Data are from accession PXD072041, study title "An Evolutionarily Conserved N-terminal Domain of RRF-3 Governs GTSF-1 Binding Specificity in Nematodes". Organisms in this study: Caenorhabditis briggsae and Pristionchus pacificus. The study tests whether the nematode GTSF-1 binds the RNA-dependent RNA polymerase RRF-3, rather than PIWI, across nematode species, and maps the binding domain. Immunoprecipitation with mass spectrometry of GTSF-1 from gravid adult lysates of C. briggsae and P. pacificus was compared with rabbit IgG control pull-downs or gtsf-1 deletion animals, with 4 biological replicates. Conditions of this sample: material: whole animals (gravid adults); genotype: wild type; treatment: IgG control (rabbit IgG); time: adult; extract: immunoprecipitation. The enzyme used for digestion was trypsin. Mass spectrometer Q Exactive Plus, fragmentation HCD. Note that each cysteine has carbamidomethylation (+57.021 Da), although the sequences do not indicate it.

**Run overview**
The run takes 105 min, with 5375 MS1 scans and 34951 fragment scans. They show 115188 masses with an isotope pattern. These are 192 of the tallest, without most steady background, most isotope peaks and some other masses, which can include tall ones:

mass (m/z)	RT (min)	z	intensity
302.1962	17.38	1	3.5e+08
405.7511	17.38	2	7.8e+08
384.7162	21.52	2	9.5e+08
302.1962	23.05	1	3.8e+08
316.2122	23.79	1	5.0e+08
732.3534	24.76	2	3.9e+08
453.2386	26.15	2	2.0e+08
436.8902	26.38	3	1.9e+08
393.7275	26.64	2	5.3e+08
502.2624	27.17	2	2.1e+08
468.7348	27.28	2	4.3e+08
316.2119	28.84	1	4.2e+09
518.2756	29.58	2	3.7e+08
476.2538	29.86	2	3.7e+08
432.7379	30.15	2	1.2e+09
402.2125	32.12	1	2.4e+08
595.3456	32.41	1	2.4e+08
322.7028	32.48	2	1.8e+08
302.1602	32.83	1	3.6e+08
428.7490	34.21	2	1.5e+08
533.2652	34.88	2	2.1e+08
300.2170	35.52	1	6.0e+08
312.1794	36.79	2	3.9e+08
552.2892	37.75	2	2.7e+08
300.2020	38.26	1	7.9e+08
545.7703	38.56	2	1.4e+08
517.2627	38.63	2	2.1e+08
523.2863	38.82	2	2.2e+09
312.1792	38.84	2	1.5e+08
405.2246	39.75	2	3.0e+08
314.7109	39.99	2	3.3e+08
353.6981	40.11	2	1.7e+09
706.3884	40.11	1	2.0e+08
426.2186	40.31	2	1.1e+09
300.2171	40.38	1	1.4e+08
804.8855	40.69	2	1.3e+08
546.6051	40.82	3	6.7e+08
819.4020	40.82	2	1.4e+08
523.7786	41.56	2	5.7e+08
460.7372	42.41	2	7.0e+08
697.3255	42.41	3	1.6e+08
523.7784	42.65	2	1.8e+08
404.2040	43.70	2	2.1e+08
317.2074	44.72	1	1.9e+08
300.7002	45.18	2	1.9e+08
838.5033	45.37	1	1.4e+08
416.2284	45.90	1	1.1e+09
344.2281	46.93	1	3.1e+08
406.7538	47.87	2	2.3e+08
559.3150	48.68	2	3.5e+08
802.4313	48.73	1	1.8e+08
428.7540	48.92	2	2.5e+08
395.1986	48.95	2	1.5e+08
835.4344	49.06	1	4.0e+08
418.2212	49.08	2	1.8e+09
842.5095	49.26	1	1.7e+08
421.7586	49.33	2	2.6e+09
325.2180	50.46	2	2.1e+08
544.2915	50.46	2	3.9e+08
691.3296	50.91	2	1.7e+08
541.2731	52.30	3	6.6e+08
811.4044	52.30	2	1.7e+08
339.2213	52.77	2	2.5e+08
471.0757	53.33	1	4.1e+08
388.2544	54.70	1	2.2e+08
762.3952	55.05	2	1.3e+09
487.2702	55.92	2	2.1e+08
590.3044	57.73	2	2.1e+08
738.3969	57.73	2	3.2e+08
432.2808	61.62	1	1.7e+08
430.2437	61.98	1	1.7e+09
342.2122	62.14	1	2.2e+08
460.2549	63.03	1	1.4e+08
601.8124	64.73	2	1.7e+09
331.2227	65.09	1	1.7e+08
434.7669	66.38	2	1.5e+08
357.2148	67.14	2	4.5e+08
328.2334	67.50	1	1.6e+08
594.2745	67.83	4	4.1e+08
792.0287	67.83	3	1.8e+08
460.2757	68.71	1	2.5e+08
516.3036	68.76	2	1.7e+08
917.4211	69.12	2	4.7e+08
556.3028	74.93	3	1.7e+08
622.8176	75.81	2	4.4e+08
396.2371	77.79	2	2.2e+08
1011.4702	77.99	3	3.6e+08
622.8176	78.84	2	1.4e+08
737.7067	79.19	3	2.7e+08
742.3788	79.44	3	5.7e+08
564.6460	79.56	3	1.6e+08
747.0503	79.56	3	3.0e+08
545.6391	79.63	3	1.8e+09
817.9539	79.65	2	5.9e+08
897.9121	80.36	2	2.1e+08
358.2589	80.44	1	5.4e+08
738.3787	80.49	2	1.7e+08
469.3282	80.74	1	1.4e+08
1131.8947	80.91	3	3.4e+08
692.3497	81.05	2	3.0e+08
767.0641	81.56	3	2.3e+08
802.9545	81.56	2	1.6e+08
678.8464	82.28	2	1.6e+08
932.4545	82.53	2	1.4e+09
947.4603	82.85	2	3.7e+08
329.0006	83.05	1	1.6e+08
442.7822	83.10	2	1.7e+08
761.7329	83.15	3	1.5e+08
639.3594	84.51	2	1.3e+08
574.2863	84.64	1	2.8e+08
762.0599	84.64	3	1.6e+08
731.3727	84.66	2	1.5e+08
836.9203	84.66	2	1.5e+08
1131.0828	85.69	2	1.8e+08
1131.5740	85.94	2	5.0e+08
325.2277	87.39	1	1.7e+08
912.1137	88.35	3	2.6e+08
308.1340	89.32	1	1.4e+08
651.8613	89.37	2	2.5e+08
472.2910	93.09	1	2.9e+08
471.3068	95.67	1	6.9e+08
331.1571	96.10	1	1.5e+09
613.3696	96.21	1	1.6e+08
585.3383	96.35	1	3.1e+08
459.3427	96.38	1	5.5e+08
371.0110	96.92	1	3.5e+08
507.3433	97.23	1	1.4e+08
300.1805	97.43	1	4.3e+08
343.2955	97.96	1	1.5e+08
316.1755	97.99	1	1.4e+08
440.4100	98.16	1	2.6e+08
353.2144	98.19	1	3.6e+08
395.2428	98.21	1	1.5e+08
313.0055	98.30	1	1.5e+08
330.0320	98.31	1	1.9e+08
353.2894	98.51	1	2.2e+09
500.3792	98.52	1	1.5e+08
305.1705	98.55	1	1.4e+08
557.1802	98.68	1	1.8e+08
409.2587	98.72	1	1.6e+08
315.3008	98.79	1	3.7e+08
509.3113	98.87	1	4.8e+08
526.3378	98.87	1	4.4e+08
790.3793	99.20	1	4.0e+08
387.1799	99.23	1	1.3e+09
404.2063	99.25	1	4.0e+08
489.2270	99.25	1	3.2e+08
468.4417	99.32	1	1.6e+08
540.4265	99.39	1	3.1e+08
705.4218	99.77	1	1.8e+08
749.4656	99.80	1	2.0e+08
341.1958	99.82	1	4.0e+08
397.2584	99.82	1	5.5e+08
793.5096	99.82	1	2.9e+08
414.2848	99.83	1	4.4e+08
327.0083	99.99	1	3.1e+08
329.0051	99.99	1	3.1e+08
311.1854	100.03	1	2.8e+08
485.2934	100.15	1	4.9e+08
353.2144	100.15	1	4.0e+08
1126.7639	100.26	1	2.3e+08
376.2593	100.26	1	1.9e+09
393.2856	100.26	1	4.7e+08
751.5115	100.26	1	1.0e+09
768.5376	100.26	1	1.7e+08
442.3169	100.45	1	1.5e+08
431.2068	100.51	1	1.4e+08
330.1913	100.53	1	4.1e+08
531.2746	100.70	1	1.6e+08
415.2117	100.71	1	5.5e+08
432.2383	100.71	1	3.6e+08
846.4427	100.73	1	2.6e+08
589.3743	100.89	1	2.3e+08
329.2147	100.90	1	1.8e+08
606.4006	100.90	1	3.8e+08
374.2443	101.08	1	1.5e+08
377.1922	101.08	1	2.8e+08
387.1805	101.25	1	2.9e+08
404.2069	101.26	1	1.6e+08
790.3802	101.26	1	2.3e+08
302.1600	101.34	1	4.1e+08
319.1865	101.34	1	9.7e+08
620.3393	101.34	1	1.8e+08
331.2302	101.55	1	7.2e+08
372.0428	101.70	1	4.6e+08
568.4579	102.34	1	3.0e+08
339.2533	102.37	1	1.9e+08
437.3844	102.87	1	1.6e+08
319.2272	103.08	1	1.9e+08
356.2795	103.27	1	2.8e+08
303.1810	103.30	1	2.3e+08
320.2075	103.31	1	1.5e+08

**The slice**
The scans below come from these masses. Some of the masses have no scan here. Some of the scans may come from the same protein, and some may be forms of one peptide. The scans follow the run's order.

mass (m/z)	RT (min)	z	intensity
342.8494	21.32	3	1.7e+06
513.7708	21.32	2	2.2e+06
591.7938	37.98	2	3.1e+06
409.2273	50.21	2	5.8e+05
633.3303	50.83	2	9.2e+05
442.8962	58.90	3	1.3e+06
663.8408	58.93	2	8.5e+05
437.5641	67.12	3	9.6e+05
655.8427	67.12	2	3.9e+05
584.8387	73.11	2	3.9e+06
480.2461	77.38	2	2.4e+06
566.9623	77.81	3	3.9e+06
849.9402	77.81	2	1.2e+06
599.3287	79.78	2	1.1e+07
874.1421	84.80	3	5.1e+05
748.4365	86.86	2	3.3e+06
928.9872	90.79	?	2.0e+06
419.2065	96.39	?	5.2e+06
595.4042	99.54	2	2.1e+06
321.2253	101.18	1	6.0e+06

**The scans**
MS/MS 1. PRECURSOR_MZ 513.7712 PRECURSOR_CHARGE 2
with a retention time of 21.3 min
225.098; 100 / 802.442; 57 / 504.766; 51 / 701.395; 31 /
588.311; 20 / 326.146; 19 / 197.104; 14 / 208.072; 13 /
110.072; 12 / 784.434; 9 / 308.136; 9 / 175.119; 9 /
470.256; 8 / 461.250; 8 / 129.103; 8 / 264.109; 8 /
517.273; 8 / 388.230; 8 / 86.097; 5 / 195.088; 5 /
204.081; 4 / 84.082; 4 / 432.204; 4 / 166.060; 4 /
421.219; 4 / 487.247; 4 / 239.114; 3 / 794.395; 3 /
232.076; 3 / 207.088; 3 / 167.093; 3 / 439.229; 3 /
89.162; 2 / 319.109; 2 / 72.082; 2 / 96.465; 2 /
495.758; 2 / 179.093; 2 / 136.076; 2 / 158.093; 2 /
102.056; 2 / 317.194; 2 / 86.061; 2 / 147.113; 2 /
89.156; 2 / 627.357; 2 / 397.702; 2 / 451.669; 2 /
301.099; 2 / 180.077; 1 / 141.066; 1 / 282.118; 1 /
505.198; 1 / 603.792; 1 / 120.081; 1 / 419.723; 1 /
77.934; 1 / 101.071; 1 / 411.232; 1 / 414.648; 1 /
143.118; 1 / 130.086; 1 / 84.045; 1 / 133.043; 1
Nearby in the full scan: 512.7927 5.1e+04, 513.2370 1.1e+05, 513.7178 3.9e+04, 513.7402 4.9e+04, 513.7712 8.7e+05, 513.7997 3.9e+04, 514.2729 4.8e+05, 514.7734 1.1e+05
Rank 1: SHTLAEAAAR
Chance of being right: 99%
Protein: Nuclear pore complex protein Nup98-Nup96 (WBGene00107476, A0A2A6C9K4, Pristionchus pacificus)
Interpreted peaks: 84.045 = immonium E-H2O, 86.097 = immonium L/I, 102.056 = immonium E, 110.072 = immonium H, 158.093 = y1-NH3, 175.119 = y1, 197.104 = a2, 207.088 = b2-H2O, 225.098 = b2, 239.114 = HT internal, 308.136 = b3-H2O, 317.194 = y3, 326.146 = b3, 388.230 = y4, 421.219 = b4-H2O, 439.229 = b4, 461.250 = y9-H2O++, 470.256 = y9++, 504.766 = precursor-H2O++, 517.273 = y5, 588.311 = y6, 701.395 = y7, 784.434 = y8-H2O, 802.442 = y8

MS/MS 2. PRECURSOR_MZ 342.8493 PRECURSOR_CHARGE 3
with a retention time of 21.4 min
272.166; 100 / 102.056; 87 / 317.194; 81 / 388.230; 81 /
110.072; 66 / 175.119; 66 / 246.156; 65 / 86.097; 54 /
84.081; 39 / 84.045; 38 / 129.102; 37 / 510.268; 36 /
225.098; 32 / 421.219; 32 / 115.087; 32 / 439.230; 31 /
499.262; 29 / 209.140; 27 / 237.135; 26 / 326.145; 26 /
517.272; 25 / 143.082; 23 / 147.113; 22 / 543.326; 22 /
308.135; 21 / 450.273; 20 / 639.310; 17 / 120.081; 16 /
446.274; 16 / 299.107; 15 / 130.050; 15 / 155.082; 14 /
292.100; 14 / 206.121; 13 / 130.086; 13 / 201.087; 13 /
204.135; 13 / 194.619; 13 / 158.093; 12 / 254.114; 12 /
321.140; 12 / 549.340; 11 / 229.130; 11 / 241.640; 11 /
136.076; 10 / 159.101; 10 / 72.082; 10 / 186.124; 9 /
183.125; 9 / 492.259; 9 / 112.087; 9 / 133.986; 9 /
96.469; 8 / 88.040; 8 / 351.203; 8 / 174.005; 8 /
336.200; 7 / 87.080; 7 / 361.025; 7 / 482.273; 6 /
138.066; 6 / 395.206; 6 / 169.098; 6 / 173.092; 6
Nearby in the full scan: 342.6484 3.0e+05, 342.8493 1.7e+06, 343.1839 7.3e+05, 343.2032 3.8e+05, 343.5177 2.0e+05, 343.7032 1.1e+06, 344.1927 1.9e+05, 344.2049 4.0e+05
Same neutral mass as scan 1, in a different charge state and at about the same time. Shared peaks include scan 1's b2, b3, b4, y1, y3, y4 and y5.
Rank 1: SHTLAEAAAR
Chance of being right: 99%
Protein: Nuclear pore complex protein Nup98-Nup96 (WBGene00107476, A0A2A6C9K4, Pristionchus pacificus)
Interpreted peaks: 84.045 = immonium E-H2O, 86.097 = immonium L/I, 102.056 = immonium E, 110.072 = immonium H, 112.087 = immonium R-NH3, 115.087 = AA-CO internal, 143.082 = AA internal, 158.093 = y1-NH3, 159.101 = y3++, 173.092 = AE-CO internal, 175.119 = y1, 194.619 = y4++, 201.087 = AE internal, 225.098 = b2, 229.130 = y2-NH3, 246.156 = y2, 308.135 = b3-H2O, 317.194 = y3, 326.145 = b3, 351.203 = y7++, 388.230 = y4, 421.219 = b4-H2O, 439.230 = b4, 482.273 = a5, 492.259 = b5-H2O, 499.262 = y5-H2O, 510.268 = b5, 517.272 = y5, 639.310 = b6

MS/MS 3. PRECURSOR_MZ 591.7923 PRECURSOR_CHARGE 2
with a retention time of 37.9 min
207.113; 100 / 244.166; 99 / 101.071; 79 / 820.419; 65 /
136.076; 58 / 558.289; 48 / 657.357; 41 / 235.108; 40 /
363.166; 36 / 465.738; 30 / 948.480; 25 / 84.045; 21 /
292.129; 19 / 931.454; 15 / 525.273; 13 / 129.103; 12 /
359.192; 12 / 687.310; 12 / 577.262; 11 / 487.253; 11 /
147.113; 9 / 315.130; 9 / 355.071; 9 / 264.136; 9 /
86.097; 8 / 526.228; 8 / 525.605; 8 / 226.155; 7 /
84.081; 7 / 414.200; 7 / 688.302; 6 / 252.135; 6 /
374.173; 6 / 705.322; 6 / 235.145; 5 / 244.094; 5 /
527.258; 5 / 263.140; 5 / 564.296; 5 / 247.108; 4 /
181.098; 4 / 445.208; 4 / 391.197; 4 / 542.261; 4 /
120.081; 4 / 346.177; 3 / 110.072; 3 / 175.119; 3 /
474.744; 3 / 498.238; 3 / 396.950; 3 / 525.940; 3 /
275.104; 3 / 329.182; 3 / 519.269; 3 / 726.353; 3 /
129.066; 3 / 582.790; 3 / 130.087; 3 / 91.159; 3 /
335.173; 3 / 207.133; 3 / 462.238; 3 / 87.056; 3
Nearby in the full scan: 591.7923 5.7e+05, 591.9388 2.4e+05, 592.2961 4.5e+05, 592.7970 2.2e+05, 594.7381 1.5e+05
Rank 1: AYQYVAQDPK
Chance of being right: 99%
Protein: Nuclear pore complex protein Nup98-Nup96 (WBGene00107476, A0A2A6C9K4, Pristionchus pacificus)
Interpreted peaks: 84.045 = immonium Q-NH3, 84.081 = immonium K-NH3, 101.071 = immonium Q, 129.103 = y1-H2O, 130.087 = y1-NH3, 136.076 = immonium Y, 147.113 = y1, 207.113 = a2, 226.155 = y2-H2O, 235.108 = b2, 235.145 = YV-CO internal, 244.094 = QD internal, 244.166 = y2, 263.140 = YV internal, 264.136 = YQ-CO internal, 292.129 = YQ internal, 315.130 = AQD internal, 329.182 = y6++, 335.173 = a3, 359.192 = y3, 363.166 = b3, 391.197 = QYV internal, 414.200 = VAQD internal, 462.238 = QYVA internal, 465.738 = y8-H2O++, 474.744 = y8++, 487.253 = y4, 498.238 = a4, 526.228 = b4, 558.289 = y5, 582.790 = precursor-H2O++, 657.357 = y6, 820.419 = y7, 931.454 = y8-NH3, 948.480 = y8

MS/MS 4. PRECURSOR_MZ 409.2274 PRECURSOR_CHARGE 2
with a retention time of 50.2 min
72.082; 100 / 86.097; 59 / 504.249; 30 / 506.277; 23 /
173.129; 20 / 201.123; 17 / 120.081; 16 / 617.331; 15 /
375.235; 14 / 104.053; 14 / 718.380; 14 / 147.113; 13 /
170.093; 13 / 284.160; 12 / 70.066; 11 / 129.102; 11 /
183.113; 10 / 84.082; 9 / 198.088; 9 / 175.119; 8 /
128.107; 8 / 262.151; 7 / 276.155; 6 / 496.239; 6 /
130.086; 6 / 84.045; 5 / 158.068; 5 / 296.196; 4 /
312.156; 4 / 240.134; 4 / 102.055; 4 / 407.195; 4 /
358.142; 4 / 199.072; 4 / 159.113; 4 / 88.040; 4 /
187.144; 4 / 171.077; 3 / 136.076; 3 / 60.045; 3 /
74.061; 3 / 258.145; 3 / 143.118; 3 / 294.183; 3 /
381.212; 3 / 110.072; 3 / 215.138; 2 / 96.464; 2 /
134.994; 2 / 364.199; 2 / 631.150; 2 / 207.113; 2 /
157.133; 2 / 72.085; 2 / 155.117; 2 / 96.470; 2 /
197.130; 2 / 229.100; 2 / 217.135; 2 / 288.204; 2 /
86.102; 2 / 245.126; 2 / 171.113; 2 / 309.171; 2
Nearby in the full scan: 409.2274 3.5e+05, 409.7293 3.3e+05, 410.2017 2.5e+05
Rank 1: VTLPMEK
Chance of being right: 95%
Protein: Ent-1 (WBGene00111315, A0A2A6CZX9, Pristionchus pacificus)
Interpreted peaks: 70.066 = immonium P, 72.082 = immonium V, 74.061 = immonium T, 84.045 = immonium E-H2O, 84.082 = immonium K-NH3, 86.097 = immonium L/I, 102.055 = immonium E, 104.053 = immonium M, 129.102 = y1-H2O, 130.086 = y1-NH3, 147.113 = y1, 173.129 = a2, 183.113 = b2-H2O, 187.144 = TL-CO internal, 197.130 = TL-H2O internal, 201.123 = b2, 215.138 = TL internal, 229.100 = PM internal, 258.145 = y2-H2O, 276.155 = y2, 296.196 = b3-H2O, 309.171 = y5++, 358.142 = PME internal, 407.195 = y3, 504.249 = y4, 617.331 = y5, 718.380 = y6

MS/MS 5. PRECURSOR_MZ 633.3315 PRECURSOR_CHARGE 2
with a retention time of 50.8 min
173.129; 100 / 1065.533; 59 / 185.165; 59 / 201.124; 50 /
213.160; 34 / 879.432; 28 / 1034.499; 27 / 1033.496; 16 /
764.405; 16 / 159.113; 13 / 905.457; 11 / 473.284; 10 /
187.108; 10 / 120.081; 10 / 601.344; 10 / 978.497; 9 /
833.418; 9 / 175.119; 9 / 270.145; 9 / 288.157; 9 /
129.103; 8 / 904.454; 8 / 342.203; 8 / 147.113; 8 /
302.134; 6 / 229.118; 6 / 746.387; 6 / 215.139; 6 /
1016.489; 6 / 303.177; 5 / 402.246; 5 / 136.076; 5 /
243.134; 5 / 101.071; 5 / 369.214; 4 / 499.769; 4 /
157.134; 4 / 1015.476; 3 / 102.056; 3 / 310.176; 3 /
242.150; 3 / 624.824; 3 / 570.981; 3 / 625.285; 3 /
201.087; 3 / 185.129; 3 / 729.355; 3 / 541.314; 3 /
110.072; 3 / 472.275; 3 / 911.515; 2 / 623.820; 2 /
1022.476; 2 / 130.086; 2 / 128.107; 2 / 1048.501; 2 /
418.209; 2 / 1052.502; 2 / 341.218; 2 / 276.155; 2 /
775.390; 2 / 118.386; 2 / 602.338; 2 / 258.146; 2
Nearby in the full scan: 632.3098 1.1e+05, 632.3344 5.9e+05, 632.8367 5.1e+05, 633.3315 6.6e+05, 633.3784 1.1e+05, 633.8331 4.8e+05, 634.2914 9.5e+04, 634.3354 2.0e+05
Rank 1: TVSVDYQAVQR
Chance of being right: 99%
Protein: Apg-1 (WBGene00094535, A0A2A6CEU0, Pristionchus pacificus)
Interpreted peaks: 101.071 = immonium Q, 136.076 = immonium Y, 159.113 = VS-CO internal, 173.129 = a2, 175.119 = y1, 187.108 = VS internal, 201.124 = b2, 270.145 = b3-H2O, 288.157 = b3, 302.134 = SVD internal, 303.177 = y2, 369.214 = b4-H2O, 402.246 = y3, 473.284 = y4, 601.344 = y5, 764.405 = y6, 879.432 = y7, 978.497 = y8, 1048.501 = y9-NH3, 1065.533 = y9

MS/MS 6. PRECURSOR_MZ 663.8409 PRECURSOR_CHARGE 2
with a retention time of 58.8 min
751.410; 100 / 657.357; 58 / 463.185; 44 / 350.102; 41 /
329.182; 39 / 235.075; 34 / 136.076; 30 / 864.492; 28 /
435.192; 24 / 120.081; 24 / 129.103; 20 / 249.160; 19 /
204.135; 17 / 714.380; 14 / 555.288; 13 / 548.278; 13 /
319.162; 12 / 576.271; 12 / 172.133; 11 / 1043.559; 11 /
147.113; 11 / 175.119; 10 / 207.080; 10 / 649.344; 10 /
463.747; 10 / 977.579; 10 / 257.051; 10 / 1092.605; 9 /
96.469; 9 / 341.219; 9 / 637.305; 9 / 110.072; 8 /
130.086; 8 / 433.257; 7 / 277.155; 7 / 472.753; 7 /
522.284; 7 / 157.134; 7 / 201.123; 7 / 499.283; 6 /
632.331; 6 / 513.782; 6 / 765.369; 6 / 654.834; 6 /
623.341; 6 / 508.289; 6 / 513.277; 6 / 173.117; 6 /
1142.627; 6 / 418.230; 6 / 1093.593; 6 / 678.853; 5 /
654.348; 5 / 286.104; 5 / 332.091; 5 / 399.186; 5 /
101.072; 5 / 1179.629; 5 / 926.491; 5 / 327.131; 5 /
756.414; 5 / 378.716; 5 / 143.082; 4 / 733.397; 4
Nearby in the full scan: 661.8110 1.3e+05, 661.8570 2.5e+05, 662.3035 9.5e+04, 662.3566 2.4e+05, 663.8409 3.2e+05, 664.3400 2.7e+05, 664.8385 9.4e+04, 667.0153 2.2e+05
Rank 1: M(ox)SDIIPVHVDGK
Chance of being right: 99%
Protein: Nuclear pore complex protein Nup98-Nup96 (WBGene00107476, A0A2A6C9K4, Pristionchus pacificus)
Interpreted peaks: 110.072 = immonium H, 129.103 = y1-H2O, 130.086 = y1-NH3, 147.113 = y1, 204.135 = y2, 207.080 = a2, 235.075 = b2, 286.104 = b3-CH4SO, 319.162 = y3, 332.091 = b3-H2O, 350.102 = b3, 399.186 = b4-CH4SO, 418.230 = y4, 433.257 = PVHV internal, 435.192 = a4, 463.185 = b4, 548.278 = a5, 555.288 = y5, 576.271 = b5, 654.834 = precursor-H2O++, 733.397 = y7-H2O, 751.410 = y7, 864.492 = y8, 977.579 = y9, 1092.605 = y10, 1179.629 = y11

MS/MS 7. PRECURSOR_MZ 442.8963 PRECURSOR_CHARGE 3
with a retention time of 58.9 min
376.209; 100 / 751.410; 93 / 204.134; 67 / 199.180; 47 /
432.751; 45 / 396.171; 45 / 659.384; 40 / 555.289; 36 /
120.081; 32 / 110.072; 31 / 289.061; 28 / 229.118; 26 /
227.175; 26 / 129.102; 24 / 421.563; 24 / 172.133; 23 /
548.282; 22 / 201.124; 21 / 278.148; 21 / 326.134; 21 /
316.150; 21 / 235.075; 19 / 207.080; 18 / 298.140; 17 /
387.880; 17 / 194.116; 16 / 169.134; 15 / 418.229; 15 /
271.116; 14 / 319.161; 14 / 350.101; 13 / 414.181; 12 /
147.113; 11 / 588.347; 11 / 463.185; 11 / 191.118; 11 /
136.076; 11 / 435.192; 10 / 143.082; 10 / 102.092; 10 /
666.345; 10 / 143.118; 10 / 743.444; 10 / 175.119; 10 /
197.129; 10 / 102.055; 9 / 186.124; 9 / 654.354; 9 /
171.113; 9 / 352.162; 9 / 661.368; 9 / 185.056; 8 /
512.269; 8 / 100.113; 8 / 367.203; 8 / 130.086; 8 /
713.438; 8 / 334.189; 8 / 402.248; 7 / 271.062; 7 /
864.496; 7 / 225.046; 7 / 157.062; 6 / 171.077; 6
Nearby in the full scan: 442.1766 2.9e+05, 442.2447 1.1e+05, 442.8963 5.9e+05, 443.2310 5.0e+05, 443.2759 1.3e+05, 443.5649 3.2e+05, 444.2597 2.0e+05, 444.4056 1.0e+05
The same neutral mass as scan 6, at another charge and at about the same time. Shared peaks include scan 6's b4, y1, y2, y3, y4, y5, y7 and y8.
Rank 1: M(ox)SDIIPVHVDGK
Chance of being right: 99%
Protein: Nuclear pore complex protein Nup98-Nup96 (WBGene00107476, A0A2A6C9K4, Pristionchus pacificus)
Interpreted peaks: 110.072 = immonium H, 129.102 = y1-H2O, 130.086 = y1-NH3, 147.113 = y1, 169.134 = PV-CO internal, 171.077 = b2-CH4SO, 186.124 = y2-H2O, 197.129 = PV internal, 199.180 = II-CO internal, 201.124 = DI-CO internal, 204.134 = y2, 207.080 = a2, 227.175 = II internal, 229.118 = DI internal, 235.075 = b2, 278.148 = y5++, 298.140 = SDI-H2O internal, 316.150 = SDI internal, 319.161 = y3, 334.189 = PVH internal, 350.101 = b3, 352.162 = HVD internal, 367.203 = y7-H2O++, 376.209 = y7++, 418.229 = y4, 421.563 = precursor-CH4SO+++, 432.751 = y8++, 435.192 = a4, 463.185 = b4, 512.269 = b5-CH4SO, 548.282 = PVHVD internal, 555.289 = y5, 654.354 = y6, 751.410 = y7, 864.496 = y8

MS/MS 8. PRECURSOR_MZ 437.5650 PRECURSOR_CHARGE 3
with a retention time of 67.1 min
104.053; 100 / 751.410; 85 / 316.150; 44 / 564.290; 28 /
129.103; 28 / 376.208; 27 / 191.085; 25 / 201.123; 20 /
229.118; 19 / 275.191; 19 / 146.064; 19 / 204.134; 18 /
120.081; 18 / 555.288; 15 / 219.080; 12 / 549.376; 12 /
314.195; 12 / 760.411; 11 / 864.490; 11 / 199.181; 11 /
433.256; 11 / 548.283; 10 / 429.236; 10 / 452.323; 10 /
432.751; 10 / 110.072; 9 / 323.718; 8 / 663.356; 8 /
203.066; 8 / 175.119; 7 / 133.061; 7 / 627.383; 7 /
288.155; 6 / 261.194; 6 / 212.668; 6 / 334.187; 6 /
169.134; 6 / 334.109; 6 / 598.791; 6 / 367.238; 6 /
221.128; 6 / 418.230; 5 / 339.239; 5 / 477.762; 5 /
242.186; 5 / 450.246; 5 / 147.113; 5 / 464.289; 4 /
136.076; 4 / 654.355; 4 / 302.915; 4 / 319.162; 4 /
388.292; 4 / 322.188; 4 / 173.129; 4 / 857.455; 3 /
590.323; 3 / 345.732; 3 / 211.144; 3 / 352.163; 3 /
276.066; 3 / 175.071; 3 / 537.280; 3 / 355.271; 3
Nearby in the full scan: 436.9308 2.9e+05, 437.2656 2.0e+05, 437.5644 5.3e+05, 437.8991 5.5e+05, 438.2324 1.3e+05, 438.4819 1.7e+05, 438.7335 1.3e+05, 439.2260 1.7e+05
Against scan 7, this peptide measures about 15.99 Da lighter. Recurring here: scan 7's y3, y4, y5, y6, y7, y7++, y8 and y8++. Moved by the same mass: that scan's b2 to 219.080, b3 to 334.109.
Rank 1: MSDIIPVHVDGK
Chance of being right: 99%
Protein: Nuclear pore complex protein Nup98-Nup96 (WBGene00107476, A0A2A6C9K4, Pristionchus pacificus)
Interpreted peaks: 104.053 = immonium M, 110.072 = immonium H, 129.103 = y1-H2O, 147.113 = y1, 175.071 = SD-CO internal, 191.085 = a2, 201.123 = DI-CO internal, 203.066 = SD internal, 204.134 = y2, 211.144 = IP internal, 219.080 = b2, 229.118 = DI internal, 316.150 = SDI internal, 319.162 = y3, 334.109 = b3, 334.187 = PVH internal, 352.163 = HVD internal, 376.208 = y7++, 418.230 = y4, 429.236 = SDII internal, 432.751 = y8++, 433.256 = PVHV internal, 537.280 = y5-H2O, 548.283 = PVHVD internal, 555.288 = y5, 590.323 = y11++, 654.355 = y6, 751.410 = y7, 864.490 = y8
Another precursor seems to contribute: LKIPPPVNQFR (3+), giving 175.119 = y1, 242.186 = b2, 322.188 = y2, 355.271 = b3, 450.246 = y3, 452.323 = b4, 549.376 = b5, 564.290 = y4, 663.356 = y5, 760.411 = y6

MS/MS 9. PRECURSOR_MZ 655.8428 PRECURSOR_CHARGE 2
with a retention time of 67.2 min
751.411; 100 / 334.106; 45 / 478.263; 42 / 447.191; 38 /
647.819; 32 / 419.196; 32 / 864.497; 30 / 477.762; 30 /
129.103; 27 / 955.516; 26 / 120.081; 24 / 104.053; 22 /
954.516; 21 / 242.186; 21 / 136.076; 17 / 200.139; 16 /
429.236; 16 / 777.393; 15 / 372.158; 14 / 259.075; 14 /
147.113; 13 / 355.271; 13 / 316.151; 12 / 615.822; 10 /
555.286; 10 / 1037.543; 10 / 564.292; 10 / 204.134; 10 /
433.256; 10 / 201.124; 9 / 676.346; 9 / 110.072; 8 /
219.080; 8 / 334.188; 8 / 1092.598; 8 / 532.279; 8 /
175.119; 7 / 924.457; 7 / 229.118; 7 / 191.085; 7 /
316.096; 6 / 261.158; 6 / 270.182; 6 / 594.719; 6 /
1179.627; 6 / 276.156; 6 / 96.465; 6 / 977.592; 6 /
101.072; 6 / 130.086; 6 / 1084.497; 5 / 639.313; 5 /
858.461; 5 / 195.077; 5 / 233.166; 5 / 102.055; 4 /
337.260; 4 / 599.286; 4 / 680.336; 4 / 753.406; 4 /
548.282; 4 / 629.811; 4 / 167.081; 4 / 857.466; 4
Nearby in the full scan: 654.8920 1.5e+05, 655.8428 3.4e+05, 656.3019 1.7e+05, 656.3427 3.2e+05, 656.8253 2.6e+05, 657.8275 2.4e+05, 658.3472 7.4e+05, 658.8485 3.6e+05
The same neutral mass as scan 8, at another charge and at about the same time. Recurring here: that scan's b2, b3, y1, y2, y5, y7 and y8.
Rank 1: MSDIIPVHVDGK
Chance of being right: 99%
Protein: Nuclear pore complex protein Nup98-Nup96 (WBGene00107476, A0A2A6C9K4, Pristionchus pacificus)
Interpreted peaks: 104.053 = immonium M, 110.072 = immonium H, 129.103 = y1-H2O, 130.086 = y1-NH3, 147.113 = y1, 191.085 = a2, 204.134 = y2, 219.080 = b2, 316.096 = b3-H2O, 316.151 = SDI internal, 334.106 = b3, 334.188 = PVH internal, 419.196 = a4, 429.236 = SDII internal, 433.256 = PVHV internal, 447.191 = b4, 548.282 = PVHVD internal, 555.286 = y5, 639.313 = b6-H2O, 751.411 = y7, 864.497 = y8, 977.592 = y9, 1092.598 = y10, 1179.627 = y11

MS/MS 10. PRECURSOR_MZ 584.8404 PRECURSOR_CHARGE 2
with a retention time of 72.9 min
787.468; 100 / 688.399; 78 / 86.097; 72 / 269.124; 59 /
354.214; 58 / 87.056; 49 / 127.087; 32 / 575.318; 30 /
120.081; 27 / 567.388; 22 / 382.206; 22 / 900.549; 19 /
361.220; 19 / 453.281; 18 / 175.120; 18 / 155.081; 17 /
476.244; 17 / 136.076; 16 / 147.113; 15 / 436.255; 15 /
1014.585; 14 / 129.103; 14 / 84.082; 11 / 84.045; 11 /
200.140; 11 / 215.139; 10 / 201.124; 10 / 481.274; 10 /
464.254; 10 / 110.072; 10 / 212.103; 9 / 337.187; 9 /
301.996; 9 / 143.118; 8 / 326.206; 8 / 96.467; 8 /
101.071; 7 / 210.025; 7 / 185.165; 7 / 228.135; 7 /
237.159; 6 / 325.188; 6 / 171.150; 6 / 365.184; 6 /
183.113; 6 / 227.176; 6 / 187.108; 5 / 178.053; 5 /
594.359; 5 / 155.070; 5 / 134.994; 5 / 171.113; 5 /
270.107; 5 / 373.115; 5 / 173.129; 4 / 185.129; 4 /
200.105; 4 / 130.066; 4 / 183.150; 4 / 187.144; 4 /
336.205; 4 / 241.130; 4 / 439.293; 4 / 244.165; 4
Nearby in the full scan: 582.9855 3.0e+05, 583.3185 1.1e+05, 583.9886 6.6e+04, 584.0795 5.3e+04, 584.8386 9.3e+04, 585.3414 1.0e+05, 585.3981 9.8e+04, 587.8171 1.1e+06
Rank 1: GPNIVLVDSVR
Chance of being right: 99%
Protein: Nuclear pore complex protein Nup98-Nup96 (WBGene00107476, A0A2A6C9K4, Pristionchus pacificus)
Interpreted peaks: 86.097 = immonium L/I, 87.056 = immonium N, 127.087 = a2, 155.081 = b2, 175.120 = y1, 187.108 = SV internal, 200.140 = NI-CO internal, 212.103 = PN internal, 228.135 = NI internal, 241.130 = a3, 269.124 = b3, 325.188 = PNI internal, 354.214 = a4, 361.220 = y3, 365.184 = b4-NH3, 382.206 = b4, 453.281 = a5, 464.254 = b5-NH3, 476.244 = y4, 481.274 = b5, 575.318 = y5, 594.359 = b6, 688.399 = y6, 787.468 = y7, 900.549 = y8, 1014.585 = y9

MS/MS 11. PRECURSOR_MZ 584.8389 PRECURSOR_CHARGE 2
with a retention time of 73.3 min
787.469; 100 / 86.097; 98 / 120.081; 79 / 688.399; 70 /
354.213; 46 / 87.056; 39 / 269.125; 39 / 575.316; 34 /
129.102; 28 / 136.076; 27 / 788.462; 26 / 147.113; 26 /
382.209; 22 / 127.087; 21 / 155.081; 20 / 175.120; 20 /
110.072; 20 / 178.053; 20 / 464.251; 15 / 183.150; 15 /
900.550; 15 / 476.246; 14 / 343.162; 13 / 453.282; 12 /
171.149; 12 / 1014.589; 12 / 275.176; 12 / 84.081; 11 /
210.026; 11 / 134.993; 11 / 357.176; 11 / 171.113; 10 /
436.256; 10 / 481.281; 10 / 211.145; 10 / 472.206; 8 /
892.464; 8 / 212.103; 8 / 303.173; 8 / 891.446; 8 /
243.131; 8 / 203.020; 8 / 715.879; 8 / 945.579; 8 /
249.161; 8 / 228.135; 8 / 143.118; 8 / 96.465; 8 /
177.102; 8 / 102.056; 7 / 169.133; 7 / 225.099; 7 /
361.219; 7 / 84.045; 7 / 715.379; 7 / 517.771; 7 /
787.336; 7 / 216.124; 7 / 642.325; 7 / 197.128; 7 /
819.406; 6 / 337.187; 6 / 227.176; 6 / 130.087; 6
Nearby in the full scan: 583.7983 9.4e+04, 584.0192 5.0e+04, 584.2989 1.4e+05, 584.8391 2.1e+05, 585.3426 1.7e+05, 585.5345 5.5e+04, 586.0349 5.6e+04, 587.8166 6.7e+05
Same precursor as scan 10 and at about the same time. Recurring here: scan 10's y1, y3, y4, y5, y6, y7, y8 and y9.
Rank 1: GPNIVLVDSVR
Chance of being right: 99%
Protein: Nuclear pore complex protein Nup98-Nup96 (WBGene00107476, A0A2A6C9K4, Pristionchus pacificus)
Interpreted peaks: 86.097 = immonium L/I, 87.056 = immonium N, 127.087 = a2, 155.081 = b2, 175.120 = y1, 212.103 = PN internal, 228.135 = NI internal, 269.125 = b3, 354.213 = a4, 361.219 = y3, 382.209 = b4, 453.282 = a5, 464.251 = b5-NH3, 476.246 = y4, 481.281 = b5, 575.316 = y5, 688.399 = y6, 787.469 = y7, 900.550 = y8, 1014.589 = y9

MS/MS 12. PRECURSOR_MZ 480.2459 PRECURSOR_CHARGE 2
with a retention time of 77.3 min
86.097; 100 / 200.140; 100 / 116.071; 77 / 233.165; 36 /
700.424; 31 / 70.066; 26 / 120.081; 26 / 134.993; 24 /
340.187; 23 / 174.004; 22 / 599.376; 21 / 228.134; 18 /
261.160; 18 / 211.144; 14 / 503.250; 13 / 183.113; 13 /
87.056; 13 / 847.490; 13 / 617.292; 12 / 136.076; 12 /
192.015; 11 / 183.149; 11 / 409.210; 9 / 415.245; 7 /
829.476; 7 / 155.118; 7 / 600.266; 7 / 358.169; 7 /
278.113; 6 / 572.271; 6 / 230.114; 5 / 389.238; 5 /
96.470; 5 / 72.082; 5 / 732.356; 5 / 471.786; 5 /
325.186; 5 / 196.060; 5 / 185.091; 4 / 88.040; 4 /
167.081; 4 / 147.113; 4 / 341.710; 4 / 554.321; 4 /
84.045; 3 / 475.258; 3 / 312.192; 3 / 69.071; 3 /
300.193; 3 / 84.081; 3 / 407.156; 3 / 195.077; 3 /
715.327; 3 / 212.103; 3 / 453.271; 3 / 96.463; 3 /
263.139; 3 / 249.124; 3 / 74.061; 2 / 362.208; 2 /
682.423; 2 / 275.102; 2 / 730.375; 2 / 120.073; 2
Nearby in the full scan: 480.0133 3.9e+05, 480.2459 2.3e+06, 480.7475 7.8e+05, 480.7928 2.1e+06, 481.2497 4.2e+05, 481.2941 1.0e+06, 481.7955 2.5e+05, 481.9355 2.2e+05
Rank 1: no confident match
Some peaks fit a peptide that may have been co-isolated: IFTPLLEK (2+), giving 147.113 = y1, 261.160 = b2, 362.208 = b3, 389.238 = y3, 599.376 = y5, 700.424 = y6, 847.490 = y7

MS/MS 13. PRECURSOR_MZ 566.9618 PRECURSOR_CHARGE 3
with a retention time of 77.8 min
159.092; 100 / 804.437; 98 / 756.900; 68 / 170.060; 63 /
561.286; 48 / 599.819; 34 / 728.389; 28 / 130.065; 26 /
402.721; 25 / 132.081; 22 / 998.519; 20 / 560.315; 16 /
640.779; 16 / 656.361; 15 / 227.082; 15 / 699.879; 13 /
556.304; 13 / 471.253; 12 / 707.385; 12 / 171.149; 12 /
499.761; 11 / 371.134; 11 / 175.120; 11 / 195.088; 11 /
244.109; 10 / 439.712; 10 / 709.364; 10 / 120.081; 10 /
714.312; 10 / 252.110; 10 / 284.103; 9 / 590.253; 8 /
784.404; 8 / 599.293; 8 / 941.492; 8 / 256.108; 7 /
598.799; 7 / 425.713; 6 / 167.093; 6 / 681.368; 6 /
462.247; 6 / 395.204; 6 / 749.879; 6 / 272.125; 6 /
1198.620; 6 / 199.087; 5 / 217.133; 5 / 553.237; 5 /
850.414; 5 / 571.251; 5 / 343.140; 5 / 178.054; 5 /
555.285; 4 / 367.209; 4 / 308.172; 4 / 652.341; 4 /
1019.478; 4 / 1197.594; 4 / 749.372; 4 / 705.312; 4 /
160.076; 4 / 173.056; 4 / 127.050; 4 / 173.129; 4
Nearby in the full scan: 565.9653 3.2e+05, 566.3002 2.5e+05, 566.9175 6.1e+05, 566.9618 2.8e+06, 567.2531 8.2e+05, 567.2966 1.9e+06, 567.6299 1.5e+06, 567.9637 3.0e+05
Rank 1: WGGSLSIGHPFGATGVR
Chance of being right: 99%
Protein: Nuclear pore complex protein Nup98-Nup96 (WBGene00107476, A0A2A6C9K4, Pristionchus pacificus)
Interpreted peaks: 120.081 = immonium F, 159.092 = immonium W, 167.093 = GH-CO internal, 175.120 = y1, 195.088 = GH internal, 244.109 = b2, 308.172 = IGH internal, 395.204 = SIGH internal, 402.721 = y8++, 462.247 = y9-H2O++, 471.253 = y9++, 499.761 = y10++, 556.304 = y11++, 560.315 = y6, 561.286 = precursor-NH3+++, 598.799 = b12++, 599.819 = y12++, 656.361 = y13++, 699.879 = y14++, 707.385 = y7, 728.389 = y15++, 756.900 = y16++, 804.437 = y8, 941.492 = y9, 998.519 = y10, 1198.620 = y12

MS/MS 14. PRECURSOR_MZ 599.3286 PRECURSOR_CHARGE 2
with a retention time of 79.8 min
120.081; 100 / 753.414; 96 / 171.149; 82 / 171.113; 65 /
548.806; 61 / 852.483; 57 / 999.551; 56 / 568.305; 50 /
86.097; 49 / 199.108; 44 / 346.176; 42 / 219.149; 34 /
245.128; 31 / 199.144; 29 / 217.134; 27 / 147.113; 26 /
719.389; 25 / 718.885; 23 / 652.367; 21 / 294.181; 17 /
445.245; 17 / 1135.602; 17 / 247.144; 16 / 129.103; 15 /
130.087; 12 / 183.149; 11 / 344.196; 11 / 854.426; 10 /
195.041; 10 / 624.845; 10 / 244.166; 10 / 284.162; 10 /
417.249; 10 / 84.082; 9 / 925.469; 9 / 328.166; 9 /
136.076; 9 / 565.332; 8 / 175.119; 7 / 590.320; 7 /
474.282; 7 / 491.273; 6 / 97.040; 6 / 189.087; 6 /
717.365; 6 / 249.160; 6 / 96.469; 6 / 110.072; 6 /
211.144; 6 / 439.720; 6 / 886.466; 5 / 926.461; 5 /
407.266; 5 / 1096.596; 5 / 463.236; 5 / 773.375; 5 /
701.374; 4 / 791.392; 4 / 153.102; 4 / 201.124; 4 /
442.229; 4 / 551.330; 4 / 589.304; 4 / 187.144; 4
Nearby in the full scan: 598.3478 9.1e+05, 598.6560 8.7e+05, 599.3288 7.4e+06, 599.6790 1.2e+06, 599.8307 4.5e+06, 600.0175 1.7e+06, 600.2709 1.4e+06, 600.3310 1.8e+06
Rank 1: TPFVTSGTLFK
Chance of being right: 99%
Protein: Nuclear pore complex protein Nup98-Nup96 (WBGene00107476, A0A2A6C9K4, Pristionchus pacificus)
Interpreted peaks: 84.082 = immonium K-NH3, 86.097 = immonium L/I, 120.081 = immonium F, 129.103 = y1-H2O, 130.087 = y1-NH3, 147.113 = y1, 171.113 = a2, 189.087 = TS internal, 199.108 = b2, 201.124 = VT internal, 217.134 = PF-CO internal, 219.149 = FV-CO internal, 245.128 = PF internal, 247.144 = FV internal, 294.181 = y2, 328.166 = b3-H2O, 344.196 = PFV internal, 346.176 = b3, 407.266 = y3, 417.249 = a4, 445.245 = b4, 491.273 = y9-H2O++, 548.806 = y10++, 565.332 = y5, 590.320 = precursor-H2O++, 652.367 = y6, 753.414 = y7, 791.392 = b8, 852.483 = y8, 886.466 = b9-H2O, 999.551 = y9, 1096.596 = y10

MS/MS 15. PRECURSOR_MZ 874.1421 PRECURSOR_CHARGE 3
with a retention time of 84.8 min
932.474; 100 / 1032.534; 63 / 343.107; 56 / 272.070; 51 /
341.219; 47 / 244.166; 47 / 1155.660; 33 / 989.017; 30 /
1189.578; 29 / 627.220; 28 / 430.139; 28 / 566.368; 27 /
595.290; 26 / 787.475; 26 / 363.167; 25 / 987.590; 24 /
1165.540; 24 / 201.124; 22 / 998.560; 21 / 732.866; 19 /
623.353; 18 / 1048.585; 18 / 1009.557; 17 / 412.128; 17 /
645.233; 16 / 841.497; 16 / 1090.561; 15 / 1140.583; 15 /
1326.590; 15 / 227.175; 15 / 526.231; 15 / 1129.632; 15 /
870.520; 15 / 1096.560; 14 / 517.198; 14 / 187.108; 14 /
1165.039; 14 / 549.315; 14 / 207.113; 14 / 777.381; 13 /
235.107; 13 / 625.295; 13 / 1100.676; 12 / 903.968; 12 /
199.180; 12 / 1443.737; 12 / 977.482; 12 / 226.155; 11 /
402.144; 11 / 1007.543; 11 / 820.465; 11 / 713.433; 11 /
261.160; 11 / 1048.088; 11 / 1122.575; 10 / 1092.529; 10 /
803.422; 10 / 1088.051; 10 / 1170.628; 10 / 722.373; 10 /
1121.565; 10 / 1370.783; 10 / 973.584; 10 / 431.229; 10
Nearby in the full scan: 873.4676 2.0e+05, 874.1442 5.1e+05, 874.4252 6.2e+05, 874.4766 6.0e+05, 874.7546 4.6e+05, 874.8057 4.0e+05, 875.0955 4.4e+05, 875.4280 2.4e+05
Relative to scan 3, the neutral mass is about 1437.83 Da heavier. Shared peaks include scan 3's b2, b3, b4 and y2. Moved by the same mass, divided by the ion's charge: scan 3's y6++ to 1048.088 (y19++ here).
Rank 1: AYQYVAQDPKDQLLLSPAYVIPK
Chance of being right: 90%
Protein: Nuclear pore complex protein Nup98-Nup96 (WBGene00107476, A0A2A6C9K4, Pristionchus pacificus)
Interpreted peaks: 207.113 = a2, 226.155 = y2-H2O, 235.107 = b2, 244.166 = y2, 363.167 = b3, 526.231 = b4, 625.295 = b5, 787.475 = y7, 841.497 = y15++, 987.590 = y9, 998.560 = y18++, 1048.088 = y19++, 1048.585 = y19++ iso1, 1100.676 = y10, 1129.632 = y20++

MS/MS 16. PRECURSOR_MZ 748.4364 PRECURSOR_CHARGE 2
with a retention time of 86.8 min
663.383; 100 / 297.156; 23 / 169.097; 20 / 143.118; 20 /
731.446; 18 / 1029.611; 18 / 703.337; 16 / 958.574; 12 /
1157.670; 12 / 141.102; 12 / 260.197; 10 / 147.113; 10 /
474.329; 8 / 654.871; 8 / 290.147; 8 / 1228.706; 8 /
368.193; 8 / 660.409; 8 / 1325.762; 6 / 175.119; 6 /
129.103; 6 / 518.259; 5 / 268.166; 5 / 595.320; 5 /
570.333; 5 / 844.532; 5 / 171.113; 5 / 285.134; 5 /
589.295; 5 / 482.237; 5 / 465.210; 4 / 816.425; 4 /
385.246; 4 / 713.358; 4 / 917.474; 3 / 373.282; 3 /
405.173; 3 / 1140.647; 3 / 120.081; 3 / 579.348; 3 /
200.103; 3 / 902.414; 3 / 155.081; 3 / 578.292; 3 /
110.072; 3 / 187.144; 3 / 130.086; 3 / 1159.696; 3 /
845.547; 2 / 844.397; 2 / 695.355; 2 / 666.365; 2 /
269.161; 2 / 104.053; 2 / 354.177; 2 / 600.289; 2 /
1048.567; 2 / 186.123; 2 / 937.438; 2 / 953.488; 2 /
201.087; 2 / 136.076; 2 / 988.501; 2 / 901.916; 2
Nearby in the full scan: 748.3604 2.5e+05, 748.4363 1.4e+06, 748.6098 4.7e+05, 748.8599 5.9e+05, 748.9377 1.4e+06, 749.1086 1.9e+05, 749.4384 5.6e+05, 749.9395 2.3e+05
Rank 1: GIPAQANIAWTILK
Chance of being right: 99%
Protein: Nuclear pore complex protein Nup98-Nup96 (WBGene00107476, A0A2A6C9K4, Pristionchus pacificus)
Interpreted peaks: 129.103 = y1-H2O, 130.086 = y1-NH3, 141.102 = PA-CO internal, 143.118 = a2, 147.113 = y1, 169.097 = PA internal, 171.113 = b2, 200.103 = AQ internal, 260.197 = y2, 268.166 = b3, 297.156 = PAQ internal, 368.193 = PAQA internal, 373.282 = y3, 474.329 = y4, 482.237 = PAQAN internal, 570.333 = y10-H2O++, 595.320 = PAQANI internal, 654.871 = y12-NH3++, 660.409 = y5, 663.383 = y12++, 731.446 = y6, 844.532 = y7, 958.574 = y8, 1029.611 = y9, 1140.647 = y10-NH3, 1157.670 = y10, 1228.706 = y11, 1325.762 = y12

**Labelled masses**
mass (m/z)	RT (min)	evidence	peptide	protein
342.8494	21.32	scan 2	SHTLAEAAAR	Nuclear pore complex protein Nup98-Nup96 (A0A2A6C9K4)
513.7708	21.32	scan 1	SHTLAEAAAR	Nuclear pore complex protein Nup98-Nup96 (A0A2A6C9K4)
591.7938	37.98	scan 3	AYQYVAQDPK	Nuclear pore complex protein Nup98-Nup96 (A0A2A6C9K4)
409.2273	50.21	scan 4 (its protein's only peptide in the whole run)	VTLPMEK	Ent-1 (A0A2A6CZX9) (rests on one peptide)
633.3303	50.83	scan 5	TVSVDYQAVQR	Apg-1 (A0A2A6CEU0)
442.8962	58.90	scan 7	M(ox)SDIIPVHVDGK	Nuclear pore complex protein Nup98-Nup96 (A0A2A6C9K4)
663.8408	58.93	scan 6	M(ox)SDIIPVHVDGK	Nuclear pore complex protein Nup98-Nup96 (A0A2A6C9K4)
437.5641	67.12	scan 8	MSDIIPVHVDGK	Nuclear pore complex protein Nup98-Nup96 (A0A2A6C9K4)
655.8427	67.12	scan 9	MSDIIPVHVDGK	Nuclear pore complex protein Nup98-Nup96 (A0A2A6C9K4)
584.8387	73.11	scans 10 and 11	GPNIVLVDSVR	Nuclear pore complex protein Nup98-Nup96 (A0A2A6C9K4)
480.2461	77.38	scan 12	unlabelled	-
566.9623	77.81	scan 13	WGGSLSIGHPFGATGVR	Nuclear pore complex protein Nup98-Nup96 (A0A2A6C9K4)
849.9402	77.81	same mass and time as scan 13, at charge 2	WGGSLSIGHPFGATGVR	Nuclear pore complex protein Nup98-Nup96 (A0A2A6C9K4)
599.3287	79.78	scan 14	TPFVTSGTLFK	Nuclear pore complex protein Nup98-Nup96 (A0A2A6C9K4)
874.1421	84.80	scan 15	AYQYVAQDPKDQLLLSPAYVIPK	Nuclear pore complex protein Nup98-Nup96 (A0A2A6C9K4)
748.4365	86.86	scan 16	GIPAQANIAWTILK	Nuclear pore complex protein Nup98-Nup96 (A0A2A6C9K4)
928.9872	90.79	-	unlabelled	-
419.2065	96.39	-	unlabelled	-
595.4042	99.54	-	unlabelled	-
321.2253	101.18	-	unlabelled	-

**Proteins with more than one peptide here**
- Scans 1, 2, 3, 6, 7, 8, 9, 10, 11, 13, 14, 15 and 16: 8 peptides of Nuclear pore complex protein Nup98-Nup96 (WBGene00107476, A0A2A6C9K4, Pristionchus pacificus). These scans cover residues 1717-1738, 1857-1870, 1914-1923, 1927-1938, 2007-2029 and 2088-2104 of its 2142 residues.